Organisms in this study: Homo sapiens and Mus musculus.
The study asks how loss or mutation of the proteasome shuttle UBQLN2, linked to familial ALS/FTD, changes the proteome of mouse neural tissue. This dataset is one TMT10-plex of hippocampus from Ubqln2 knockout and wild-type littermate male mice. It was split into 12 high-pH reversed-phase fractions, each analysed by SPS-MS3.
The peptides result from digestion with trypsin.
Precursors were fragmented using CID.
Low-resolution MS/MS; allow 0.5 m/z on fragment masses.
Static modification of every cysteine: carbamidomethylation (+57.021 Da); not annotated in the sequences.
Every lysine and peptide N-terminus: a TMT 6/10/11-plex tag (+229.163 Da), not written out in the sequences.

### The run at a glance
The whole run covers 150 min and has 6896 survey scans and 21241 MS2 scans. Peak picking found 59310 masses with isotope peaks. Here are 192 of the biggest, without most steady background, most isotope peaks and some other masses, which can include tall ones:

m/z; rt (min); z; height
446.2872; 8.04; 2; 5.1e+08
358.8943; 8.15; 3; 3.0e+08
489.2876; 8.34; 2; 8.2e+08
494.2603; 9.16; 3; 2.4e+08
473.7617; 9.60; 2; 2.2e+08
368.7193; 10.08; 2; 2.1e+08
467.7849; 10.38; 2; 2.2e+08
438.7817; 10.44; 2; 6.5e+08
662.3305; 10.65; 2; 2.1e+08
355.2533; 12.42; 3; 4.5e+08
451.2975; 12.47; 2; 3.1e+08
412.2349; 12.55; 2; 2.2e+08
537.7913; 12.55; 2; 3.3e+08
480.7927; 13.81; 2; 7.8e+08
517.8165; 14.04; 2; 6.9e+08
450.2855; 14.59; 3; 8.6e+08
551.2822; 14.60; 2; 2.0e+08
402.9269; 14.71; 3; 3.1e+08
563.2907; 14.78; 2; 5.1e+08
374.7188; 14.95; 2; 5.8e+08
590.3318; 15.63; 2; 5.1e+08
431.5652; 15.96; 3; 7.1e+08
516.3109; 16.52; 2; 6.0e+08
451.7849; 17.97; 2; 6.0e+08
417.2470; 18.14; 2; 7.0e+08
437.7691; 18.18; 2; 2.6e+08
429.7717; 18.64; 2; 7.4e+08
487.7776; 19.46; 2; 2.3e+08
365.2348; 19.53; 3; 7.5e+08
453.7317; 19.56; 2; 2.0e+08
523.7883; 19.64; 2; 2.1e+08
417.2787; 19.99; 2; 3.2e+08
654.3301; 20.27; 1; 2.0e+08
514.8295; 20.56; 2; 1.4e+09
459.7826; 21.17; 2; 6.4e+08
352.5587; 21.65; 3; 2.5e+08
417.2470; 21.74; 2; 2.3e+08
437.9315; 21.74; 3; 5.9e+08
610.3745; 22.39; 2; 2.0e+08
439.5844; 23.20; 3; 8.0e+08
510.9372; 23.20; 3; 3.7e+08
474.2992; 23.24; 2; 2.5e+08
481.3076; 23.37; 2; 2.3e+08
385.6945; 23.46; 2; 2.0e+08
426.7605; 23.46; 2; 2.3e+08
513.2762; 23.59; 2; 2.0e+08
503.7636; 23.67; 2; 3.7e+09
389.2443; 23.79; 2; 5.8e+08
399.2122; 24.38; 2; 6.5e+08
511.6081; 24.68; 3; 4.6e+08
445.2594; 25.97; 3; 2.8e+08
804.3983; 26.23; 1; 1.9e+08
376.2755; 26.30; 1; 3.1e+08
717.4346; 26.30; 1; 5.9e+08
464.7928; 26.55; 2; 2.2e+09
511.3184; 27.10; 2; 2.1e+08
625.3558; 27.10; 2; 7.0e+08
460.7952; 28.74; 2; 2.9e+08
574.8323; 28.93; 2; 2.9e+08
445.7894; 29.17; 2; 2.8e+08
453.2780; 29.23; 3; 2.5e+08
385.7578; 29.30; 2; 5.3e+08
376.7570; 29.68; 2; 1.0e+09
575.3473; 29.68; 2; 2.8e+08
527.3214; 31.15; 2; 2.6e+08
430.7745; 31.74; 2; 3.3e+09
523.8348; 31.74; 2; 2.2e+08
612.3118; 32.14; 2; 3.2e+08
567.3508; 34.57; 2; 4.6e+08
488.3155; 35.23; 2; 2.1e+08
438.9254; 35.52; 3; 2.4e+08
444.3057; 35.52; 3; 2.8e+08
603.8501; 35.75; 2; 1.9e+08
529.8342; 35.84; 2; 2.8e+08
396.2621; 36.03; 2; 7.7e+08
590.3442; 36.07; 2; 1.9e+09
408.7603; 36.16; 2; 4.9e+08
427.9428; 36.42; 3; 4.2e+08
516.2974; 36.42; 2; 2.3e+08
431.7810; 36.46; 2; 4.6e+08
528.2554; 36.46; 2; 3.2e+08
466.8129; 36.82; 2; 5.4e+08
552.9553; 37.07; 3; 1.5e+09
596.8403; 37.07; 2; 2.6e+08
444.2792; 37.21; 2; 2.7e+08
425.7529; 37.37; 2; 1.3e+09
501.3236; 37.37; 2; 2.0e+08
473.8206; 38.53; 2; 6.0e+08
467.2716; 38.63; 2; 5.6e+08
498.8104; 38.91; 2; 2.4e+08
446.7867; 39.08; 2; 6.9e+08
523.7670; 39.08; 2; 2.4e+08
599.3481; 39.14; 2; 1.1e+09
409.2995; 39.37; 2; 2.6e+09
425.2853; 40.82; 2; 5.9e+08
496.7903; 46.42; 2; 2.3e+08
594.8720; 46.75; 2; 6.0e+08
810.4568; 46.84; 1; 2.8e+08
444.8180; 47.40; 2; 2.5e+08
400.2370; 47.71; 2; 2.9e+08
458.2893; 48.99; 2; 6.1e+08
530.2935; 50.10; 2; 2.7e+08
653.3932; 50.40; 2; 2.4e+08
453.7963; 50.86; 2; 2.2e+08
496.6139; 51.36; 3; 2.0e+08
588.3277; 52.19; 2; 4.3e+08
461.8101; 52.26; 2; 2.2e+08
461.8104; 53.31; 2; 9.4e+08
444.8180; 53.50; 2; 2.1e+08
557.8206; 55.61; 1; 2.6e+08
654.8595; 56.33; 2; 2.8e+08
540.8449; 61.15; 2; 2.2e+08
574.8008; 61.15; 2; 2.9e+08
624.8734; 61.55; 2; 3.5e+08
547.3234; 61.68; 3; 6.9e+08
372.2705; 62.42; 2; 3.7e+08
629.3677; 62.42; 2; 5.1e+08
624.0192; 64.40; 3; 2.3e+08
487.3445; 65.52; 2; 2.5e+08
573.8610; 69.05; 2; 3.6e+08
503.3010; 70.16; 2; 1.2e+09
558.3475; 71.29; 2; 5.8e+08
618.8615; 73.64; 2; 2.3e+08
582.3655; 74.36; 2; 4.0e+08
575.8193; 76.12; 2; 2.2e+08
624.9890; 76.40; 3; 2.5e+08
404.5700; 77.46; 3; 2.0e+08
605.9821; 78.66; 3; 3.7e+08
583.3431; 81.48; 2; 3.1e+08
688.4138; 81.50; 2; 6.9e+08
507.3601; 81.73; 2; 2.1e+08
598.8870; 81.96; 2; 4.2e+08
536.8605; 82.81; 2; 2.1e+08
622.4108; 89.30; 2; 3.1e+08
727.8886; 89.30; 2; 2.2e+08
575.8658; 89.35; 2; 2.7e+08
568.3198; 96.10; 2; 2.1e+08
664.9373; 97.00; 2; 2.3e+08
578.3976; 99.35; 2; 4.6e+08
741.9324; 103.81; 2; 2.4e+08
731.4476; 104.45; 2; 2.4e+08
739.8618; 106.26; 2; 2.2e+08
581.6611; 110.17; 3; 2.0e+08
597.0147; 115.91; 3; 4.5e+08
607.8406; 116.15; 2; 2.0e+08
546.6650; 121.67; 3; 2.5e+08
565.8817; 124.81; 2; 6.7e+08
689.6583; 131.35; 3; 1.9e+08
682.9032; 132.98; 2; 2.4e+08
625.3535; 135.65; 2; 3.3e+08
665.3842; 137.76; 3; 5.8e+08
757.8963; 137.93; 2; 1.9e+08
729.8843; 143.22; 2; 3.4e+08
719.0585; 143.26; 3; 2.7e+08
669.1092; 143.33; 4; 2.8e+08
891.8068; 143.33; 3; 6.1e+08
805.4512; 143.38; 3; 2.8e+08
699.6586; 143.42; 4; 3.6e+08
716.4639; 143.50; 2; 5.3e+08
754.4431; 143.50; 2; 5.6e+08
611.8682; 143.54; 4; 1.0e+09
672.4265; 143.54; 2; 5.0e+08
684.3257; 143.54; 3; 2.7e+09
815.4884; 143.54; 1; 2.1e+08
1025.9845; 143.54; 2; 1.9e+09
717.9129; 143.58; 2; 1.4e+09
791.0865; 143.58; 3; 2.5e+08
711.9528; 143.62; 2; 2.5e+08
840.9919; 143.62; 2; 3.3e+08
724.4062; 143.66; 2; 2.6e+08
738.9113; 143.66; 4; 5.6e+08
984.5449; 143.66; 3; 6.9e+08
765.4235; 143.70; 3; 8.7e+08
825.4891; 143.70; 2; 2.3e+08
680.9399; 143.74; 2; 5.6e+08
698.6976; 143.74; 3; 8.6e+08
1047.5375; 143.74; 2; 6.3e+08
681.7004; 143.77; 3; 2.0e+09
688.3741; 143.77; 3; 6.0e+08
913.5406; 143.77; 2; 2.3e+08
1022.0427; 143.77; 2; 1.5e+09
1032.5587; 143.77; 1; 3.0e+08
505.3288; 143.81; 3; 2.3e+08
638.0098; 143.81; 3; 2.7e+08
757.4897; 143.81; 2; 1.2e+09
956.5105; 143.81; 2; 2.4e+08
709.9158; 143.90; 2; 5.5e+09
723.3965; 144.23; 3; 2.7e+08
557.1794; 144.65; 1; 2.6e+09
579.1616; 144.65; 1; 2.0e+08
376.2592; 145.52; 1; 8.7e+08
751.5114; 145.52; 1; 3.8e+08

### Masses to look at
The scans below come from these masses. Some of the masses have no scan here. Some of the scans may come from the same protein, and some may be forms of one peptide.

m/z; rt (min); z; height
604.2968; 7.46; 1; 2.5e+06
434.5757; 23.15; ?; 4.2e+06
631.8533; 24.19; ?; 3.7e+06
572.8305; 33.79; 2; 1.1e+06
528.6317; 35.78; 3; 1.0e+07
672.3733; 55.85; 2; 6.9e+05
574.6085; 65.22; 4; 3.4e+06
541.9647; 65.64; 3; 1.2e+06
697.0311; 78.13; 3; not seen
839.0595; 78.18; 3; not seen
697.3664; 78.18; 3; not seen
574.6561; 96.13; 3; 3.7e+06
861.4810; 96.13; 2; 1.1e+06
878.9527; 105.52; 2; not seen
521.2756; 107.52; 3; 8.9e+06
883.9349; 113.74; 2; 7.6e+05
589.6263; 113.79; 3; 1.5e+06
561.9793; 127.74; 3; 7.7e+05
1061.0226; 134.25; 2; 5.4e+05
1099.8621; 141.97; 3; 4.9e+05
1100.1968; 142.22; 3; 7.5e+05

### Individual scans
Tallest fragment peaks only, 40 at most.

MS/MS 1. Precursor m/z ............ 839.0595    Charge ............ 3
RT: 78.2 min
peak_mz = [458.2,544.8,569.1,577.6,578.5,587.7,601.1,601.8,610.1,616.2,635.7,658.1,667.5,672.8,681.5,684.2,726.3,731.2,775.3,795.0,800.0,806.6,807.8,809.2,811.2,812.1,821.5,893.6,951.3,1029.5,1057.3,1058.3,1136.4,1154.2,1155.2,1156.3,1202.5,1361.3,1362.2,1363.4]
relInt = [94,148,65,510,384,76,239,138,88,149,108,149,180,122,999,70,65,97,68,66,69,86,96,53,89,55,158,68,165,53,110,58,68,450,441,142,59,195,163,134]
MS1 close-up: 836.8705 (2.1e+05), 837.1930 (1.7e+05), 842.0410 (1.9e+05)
Match: NFHSMQNLCPPQTN[+0.9840]GTPEGR (confidence 0.85); else none of these (confidence 0.15)
Assigned peaks: 458.2 = y(4) | 544.8 = b(7)++ | 577.6 = y(11)++ | 601.1 = b(8)++ | 610.1 = b(3)-H2O | 616.2 = y(6) | 658.1 = y(12)++ | 681.5 = b(9)++ | 731.2 = y(7) | 1029.5 = b(16)++ | 1057.3 = y(10) | 1058.3 = y(10) 13C | 1136.4 = y(11)-H2O | 1154.2 = y(11) | 1361.3 = b(9) | 1362.2 = b(9) 13C

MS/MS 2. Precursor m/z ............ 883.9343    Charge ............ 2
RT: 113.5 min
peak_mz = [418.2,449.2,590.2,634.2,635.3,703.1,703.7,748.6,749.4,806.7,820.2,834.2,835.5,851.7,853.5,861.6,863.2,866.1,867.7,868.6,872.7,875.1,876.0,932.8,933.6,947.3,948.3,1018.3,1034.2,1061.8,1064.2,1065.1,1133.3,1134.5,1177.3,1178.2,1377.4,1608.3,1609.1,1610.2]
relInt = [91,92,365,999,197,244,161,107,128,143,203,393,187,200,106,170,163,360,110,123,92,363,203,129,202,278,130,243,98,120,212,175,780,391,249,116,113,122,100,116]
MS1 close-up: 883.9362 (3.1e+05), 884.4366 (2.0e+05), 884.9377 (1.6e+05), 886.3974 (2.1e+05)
Match: CSILMLADSENER (confidence 0.99)
Assigned peaks: 418.2 = y(3) | 449.2 = a(2) | 590.2 = b(3) | 634.2 = y(5) | 635.3 = y(5) 13C | 703.1 = b(4) | 820.2 = y(7) | 834.2 = b(5) | 875.1 = prec-H2O++ | 947.3 = b(6) | 948.3 = b(6) 13C | 1018.3 = b(7) | 1064.2 = y(9) | 1065.1 = y(9) 13C | 1133.3 = b(8) | 1134.5 = b(8) 13C | 1177.3 = y(10) | 1178.2 = y(10) 13C | 1377.4 = y(12)

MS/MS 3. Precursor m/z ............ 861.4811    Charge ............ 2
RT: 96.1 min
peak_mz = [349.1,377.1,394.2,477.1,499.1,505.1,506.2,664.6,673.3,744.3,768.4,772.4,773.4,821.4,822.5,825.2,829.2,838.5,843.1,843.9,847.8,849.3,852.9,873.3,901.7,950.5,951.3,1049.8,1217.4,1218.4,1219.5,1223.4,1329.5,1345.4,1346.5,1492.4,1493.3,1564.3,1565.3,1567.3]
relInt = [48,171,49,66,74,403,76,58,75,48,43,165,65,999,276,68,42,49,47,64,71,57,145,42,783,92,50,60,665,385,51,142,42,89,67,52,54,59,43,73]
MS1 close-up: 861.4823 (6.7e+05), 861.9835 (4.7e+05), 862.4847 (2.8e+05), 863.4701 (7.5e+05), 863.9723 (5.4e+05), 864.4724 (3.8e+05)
Match: FQPAVEPPQPQVR (confidence 0.99)
Assigned peaks: 349.1 = a(1) | 377.1 = b(1) | 477.1 = a(2) | 499.1 = y(4) | 505.1 = b(2) | 506.2 = b(2) 13C | 673.3 = b(4) | 744.3 = a(5) | 772.4 = b(5) | 773.4 = b(5) 13C | 821.4 = y(7) | 822.5 = y(7) 13C | 873.3 = a(6) | 901.7 = b(6) | 950.5 = y(8) | 951.3 = y(8) 13C | 1217.4 = y(11) | 1218.4 = y(11) 13C | 1223.4 = b(9) | 1345.4 = y(12) | 1346.5 = y(12) 13C

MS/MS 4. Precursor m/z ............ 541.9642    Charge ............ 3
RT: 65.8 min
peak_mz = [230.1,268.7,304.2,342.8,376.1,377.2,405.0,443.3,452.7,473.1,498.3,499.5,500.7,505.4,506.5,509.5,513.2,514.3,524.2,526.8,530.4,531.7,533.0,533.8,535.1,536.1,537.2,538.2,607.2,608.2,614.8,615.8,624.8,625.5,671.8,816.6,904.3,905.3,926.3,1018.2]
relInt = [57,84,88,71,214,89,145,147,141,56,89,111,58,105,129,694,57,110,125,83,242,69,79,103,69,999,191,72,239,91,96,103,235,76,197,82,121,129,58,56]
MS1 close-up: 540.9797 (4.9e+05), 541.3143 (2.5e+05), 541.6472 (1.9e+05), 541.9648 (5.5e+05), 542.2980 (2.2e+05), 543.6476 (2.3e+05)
Match: VNASTSDLACK (confidence 0.99)
Assigned peaks: 268.7 = y(2)++ | 304.2 = y(3)++ | 342.8 = b(5)-H2O++ | 376.1 = y(1) | 443.3 = b(2) | 452.7 = b(7)++ or y(6)-H2O++ | 509.5 = b(8)++ | 514.3 = b(3) | 607.2 = y(3) | 608.2 = y(3) 13C | 615.8 = b(10)-H2O++ | 624.8 = b(10)++ | 904.3 = b(7) | 905.3 = y(6)-NH3

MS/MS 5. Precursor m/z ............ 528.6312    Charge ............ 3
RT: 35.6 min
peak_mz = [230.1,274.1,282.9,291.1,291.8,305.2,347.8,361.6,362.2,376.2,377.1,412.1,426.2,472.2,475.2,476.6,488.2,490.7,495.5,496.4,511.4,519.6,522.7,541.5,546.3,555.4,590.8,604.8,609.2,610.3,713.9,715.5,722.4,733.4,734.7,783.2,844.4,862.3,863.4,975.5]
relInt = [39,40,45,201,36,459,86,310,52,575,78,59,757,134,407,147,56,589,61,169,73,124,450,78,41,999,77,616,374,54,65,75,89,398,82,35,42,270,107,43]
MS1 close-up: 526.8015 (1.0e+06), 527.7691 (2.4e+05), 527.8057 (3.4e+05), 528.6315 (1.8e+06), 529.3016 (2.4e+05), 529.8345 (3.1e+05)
Match: NQHLEEEVK (confidence 0.99)
Assigned peaks: 305.2 = b(3)++ | 361.6 = b(4)++ | 376.2 = y(1) | 377.1 = y(1) 13C | 426.2 = b(5)++ | 472.2 = b(2) | 475.2 = y(2) | 488.2 = y(6)++ | 490.7 = b(6)++ | 522.7 = prec-H2O+++ | 546.3 = b(7)-H2O++ | 555.4 = b(7)++ | 604.8 = b(8)++ | 609.2 = b(3) | 610.3 = b(3) 13C | 722.4 = b(4) | 733.4 = y(4) | 844.4 = y(5)-H2O | 862.3 = y(5) | 863.4 = y(5) 13C | 975.5 = y(6)

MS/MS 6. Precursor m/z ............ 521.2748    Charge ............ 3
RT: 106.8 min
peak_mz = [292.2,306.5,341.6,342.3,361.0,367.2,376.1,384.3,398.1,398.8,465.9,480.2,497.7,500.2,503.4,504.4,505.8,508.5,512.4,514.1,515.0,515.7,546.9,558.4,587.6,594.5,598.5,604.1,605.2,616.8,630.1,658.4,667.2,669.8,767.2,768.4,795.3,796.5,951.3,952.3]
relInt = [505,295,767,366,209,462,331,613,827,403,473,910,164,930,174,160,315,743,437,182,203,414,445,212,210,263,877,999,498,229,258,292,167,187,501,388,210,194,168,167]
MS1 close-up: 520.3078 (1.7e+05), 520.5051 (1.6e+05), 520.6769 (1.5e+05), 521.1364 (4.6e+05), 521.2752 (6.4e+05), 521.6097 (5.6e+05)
Match: HPFALYGWGER (confidence 0.99)
Assigned peaks: 306.5 = b(3)++ | 341.6 = b(4)++ | 361.0 = y(3) | 367.2 = b(1) | 384.3 = y(6)++ | 398.1 = b(5)++ | 480.2 = b(6)++ | 508.5 = b(7)++ | 546.9 = y(4) | 598.5 = y(10)++ | 604.1 = y(5) | 605.2 = y(5) 13C | 630.1 = b(9)++ | 767.2 = y(6) | 795.3 = b(5) | 951.3 = y(8)

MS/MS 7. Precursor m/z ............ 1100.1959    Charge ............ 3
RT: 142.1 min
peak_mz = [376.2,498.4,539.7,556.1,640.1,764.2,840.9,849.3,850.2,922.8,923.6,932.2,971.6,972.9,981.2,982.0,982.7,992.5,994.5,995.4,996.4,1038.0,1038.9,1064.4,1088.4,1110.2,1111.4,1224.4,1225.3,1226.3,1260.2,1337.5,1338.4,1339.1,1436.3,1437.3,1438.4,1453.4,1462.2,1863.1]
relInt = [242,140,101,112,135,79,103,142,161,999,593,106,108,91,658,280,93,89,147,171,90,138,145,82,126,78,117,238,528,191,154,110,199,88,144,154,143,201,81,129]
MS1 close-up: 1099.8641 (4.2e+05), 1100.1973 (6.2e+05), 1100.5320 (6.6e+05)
Match: SVYDGPEQEEYSTFVIDDPQ[+0.9840]ETYK (confidence 0.35); else SVYDGPEQEEYSTFVIDDPQETYK at M+1 (confidence 0.25); else SVYDGPEQ[+0.9840]EEYSTFVIDDPQETYK (confidence 0.20); else none of these (confidence 0.20)
Assigned peaks under the best match: 376.2 = y(1) | 498.4 = y(6)++ | 556.1 = y(7)++ | 640.1 = y(3) | 764.2 = b(11)++ | 922.8 = b(14)-H2O++ | 981.2 = b(15)++ | 995.4 = y(6) | 996.4 = y(6) 13C | 1038.0 = b(16)++ | 1088.4 = y(16)-H2O++ or b(8)-NH3 | 1110.2 = y(7) | 1225.3 = y(8) | 1226.3 = y(8) 13C | 1338.4 = y(9) | 1437.3 = y(10) | 1438.4 = y(10) 13C | 1462.2 = b(23)++

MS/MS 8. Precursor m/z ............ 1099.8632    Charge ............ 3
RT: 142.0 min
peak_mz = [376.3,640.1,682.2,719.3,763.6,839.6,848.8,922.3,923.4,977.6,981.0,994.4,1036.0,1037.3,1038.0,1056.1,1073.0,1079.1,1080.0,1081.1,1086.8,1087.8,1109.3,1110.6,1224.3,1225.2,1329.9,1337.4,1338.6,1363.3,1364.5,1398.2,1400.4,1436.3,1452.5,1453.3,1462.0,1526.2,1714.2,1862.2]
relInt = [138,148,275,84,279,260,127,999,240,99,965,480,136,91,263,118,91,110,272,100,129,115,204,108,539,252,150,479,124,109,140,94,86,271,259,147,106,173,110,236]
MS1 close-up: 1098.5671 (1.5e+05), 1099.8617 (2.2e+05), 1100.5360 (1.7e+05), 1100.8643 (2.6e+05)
Match: SVYDGPEQEEYSTFVIDDPQETYK (confidence 0.90)
Assigned peaks: 640.1 = y(3) | 682.2 = b(10)++ | 763.6 = b(11)++ | 848.8 = b(13)-H2O++ | 922.3 = b(14)-H2O++ | 981.0 = b(15)++ | 994.4 = y(6) | 1038.0 = b(16)++ | 1109.3 = y(7) | 1224.3 = y(8) | 1225.2 = y(8) 13C | 1329.9 = b(21)++ | 1337.4 = y(9) | 1338.6 = y(9) 13C | 1363.3 = b(10) | 1436.3 = y(10) | 1452.5 = b(23)-H2O++ | 1462.0 = b(23)++

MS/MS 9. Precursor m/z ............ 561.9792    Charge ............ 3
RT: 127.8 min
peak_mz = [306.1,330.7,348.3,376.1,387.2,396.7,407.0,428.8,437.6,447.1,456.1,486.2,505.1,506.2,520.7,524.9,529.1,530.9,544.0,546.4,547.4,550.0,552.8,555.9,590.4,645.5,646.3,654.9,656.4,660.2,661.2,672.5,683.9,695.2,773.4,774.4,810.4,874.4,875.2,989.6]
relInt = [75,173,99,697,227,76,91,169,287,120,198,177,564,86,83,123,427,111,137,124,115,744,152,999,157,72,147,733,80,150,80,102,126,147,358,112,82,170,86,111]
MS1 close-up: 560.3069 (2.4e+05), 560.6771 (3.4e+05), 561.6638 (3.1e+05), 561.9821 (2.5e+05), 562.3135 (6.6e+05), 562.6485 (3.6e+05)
Match: unassigned

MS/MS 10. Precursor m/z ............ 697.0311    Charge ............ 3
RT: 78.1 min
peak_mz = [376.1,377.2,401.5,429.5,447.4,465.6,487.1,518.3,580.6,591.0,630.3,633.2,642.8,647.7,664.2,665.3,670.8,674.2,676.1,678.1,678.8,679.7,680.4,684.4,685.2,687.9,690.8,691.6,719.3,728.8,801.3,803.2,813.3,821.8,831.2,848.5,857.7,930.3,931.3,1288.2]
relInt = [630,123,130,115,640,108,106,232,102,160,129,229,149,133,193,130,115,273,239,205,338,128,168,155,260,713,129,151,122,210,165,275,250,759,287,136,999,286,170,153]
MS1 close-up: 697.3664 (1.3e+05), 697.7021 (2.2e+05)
Match: TSGADGLVGEDGPADAAK (confidence 0.99)
Assigned peaks: 376.1 = y(1) | 377.2 = y(1) 13C | 487.1 = y(8)++ | 580.6 = y(10)++ | 633.2 = y(4) | 728.8 = b(14)++ | 801.3 = y(6) | 803.2 = a(7) | 813.3 = b(7)-H2O | 821.8 = b(16)++ | 831.2 = b(7) | 848.5 = b(17)-H2O++ | 857.7 = b(17)++ | 930.3 = b(8) | 931.3 = b(8) 13C

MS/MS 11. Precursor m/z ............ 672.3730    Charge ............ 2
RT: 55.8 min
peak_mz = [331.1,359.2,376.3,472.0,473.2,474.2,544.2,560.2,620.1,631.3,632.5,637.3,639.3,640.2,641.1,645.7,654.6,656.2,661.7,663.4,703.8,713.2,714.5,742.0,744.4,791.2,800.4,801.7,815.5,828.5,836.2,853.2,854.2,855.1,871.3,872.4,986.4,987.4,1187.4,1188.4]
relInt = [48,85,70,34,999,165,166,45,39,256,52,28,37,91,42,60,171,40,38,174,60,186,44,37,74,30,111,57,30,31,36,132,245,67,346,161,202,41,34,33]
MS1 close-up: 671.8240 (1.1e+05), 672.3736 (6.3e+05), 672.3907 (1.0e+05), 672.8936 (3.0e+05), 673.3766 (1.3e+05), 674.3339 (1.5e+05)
Match: unassigned

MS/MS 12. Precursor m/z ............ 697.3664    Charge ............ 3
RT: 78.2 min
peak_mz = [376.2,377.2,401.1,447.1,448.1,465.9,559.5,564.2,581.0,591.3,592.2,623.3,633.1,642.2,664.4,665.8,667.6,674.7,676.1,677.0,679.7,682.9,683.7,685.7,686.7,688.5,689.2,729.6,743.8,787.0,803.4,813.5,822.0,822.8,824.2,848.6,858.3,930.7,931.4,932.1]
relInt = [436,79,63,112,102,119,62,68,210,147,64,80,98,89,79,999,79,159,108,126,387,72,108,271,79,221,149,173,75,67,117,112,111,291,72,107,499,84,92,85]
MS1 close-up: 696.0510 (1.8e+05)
Match: TSGADGLVGEDGPADAAK at M+1 (confidence 0.60); else none of these (confidence 0.40)
Assigned peaks: 376.2 = y(1) | 377.2 = y(1) 13C | 447.1 = y(2) or a(3) | 633.1 = y(4) | 822.0 = b(16)++ | 858.3 = y(7)

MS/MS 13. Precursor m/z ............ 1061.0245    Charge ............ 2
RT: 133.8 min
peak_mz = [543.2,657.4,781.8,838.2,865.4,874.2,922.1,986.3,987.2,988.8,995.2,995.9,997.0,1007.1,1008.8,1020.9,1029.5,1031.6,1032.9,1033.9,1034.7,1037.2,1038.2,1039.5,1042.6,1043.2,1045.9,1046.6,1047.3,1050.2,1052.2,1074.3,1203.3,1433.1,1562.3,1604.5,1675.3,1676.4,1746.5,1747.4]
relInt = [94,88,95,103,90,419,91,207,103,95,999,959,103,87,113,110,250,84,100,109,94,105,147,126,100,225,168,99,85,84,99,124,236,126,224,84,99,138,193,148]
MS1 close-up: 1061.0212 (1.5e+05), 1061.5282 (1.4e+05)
Match: ITVNGDSSAETEELANEI (confidence 0.90)
Assigned peaks: 543.2 = b(3) | 986.3 = b(8)-NH3 | 987.2 = b(8)-NH3 13C | 1047.3 = y(9) | 1074.3 = b(9) | 1203.3 = b(10) | 1562.3 = b(13) | 1675.3 = b(14) | 1746.5 = b(15) | 1747.4 = b(15) 13C

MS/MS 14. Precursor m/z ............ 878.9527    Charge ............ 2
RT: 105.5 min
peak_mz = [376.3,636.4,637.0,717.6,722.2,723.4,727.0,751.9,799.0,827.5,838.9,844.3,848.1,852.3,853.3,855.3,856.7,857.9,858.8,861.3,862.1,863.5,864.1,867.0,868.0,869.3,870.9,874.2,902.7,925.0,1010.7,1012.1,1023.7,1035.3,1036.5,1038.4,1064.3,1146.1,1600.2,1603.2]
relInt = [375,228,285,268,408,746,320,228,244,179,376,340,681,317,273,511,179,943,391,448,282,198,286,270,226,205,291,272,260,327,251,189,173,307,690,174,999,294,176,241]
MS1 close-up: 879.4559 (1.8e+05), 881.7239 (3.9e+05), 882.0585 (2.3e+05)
Match: YSIEPSWECK (confidence 0.55); else ARHEEGTTWERR (confidence 0.05); else none of these (confidence 0.40)
More than one sequence is compatible with the scan.
Assigned peaks under the best match: 376.3 = y(1) | 722.2 = b(4) | 1035.3 = y(6)

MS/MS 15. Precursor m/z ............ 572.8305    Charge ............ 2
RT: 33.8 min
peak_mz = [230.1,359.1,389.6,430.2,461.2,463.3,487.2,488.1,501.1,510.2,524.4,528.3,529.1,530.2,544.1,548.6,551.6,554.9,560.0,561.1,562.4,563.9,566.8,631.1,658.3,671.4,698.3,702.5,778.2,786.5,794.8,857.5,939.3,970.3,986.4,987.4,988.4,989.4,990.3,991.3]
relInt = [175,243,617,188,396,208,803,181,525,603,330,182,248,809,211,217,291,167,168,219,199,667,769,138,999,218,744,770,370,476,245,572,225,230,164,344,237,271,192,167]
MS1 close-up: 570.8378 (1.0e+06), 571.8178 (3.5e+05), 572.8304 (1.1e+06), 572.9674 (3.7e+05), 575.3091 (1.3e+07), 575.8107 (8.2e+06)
Match: EGAELQLR (confidence 0.35); else EQEVAALR (confidence 0.20); else EAVEAQIR (confidence 0.20); else EGLEQALR (confidence 0.05); else none of these (confidence 0.20)
More than one sequence is compatible with the scan.
Assigned peaks under the best match: 359.1 = b(1) | 487.2 = b(3) | 488.1 = b(3) 13C | 529.1 = y(4) | 563.9 = prec-H2O++ | 658.3 = y(5) | 786.5 = y(7) | 857.5 = b(6) | 970.3 = b(7)

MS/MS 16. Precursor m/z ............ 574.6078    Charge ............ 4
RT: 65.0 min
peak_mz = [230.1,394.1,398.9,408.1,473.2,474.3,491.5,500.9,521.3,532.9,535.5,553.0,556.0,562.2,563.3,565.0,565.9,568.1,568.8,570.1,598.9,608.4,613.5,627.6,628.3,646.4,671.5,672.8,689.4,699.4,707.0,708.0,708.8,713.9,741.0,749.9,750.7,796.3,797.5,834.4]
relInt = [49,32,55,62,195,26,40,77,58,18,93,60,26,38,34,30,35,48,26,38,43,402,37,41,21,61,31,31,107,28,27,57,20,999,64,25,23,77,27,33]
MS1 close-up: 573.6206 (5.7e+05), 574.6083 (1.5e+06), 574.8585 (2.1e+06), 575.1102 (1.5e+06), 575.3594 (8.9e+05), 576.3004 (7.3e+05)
Match: EVKPETKPPEPK (confidence 0.99)
Assigned peaks: 473.2 = y(2) | 474.3 = y(2) 13C | 608.4 = b(10)+++ | 699.4 = y(4) | 741.0 = y(9)++

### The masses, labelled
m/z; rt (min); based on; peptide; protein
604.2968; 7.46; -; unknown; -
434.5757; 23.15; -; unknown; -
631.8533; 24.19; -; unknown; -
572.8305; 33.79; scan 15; EGAELQLR (only a guess); -
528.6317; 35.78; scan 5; NQHLEEEVK; Cdc42bpa
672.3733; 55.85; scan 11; unknown; -
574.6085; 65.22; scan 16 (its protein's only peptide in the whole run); EVKPETKPPEPK; Gabra1 (rests on one peptide)
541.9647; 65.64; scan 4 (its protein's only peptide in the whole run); VNASTSDLACK; Unc5a (rests on one peptide)
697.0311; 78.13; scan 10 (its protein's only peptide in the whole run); TSGADGLVGEDGPADAAK; Prr12 (rests on one peptide)
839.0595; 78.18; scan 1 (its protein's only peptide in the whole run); NFHSMQNLCPPQTN[+0.9840]GTPEGR; Lzts3 (rests on one peptide)
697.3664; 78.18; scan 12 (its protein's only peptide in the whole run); TSGADGLVGEDGPADAAK at M+1 (uncertain); Prr12, if the peptide is right (rests on one peptide)
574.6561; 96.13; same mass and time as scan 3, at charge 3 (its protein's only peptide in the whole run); FQPAVEPPQPQVR; Haghl (rests on one peptide)
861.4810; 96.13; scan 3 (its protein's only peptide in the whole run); FQPAVEPPQPQVR; Haghl (rests on one peptide)
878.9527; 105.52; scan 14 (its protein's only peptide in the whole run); YSIEPSWECK (uncertain); Neto1, if the peptide is right (rests on one peptide)
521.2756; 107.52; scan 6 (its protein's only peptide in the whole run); HPFALYGWGER; Ccsap (rests on one peptide)
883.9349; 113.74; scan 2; CSILMLADSENER; Cdc42bpa
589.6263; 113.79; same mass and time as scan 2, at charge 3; CSILMLADSENER; Cdc42bpa
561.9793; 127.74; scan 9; unknown; -
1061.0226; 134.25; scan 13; ITVNGDSSAETEELANEI; Naa15
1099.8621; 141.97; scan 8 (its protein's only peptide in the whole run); SVYDGPEQEEYSTFVIDDPQETYK; Rasa3 (rests on one peptide)
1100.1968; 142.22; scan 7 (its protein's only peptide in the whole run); SVYDGPEQEEYSTFVIDDPQ[+0.9840]ETYK (only a guess); Rasa3, if the peptide is right (rests on one peptide)

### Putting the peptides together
- Scans 2 and 5: 2 peptides of Serine/threonine-protein kinase MRCK alpha (Cdc42bpa, Q3UU96). These scans cover residues 797-805 and 1164-1176 of its 1719 residues.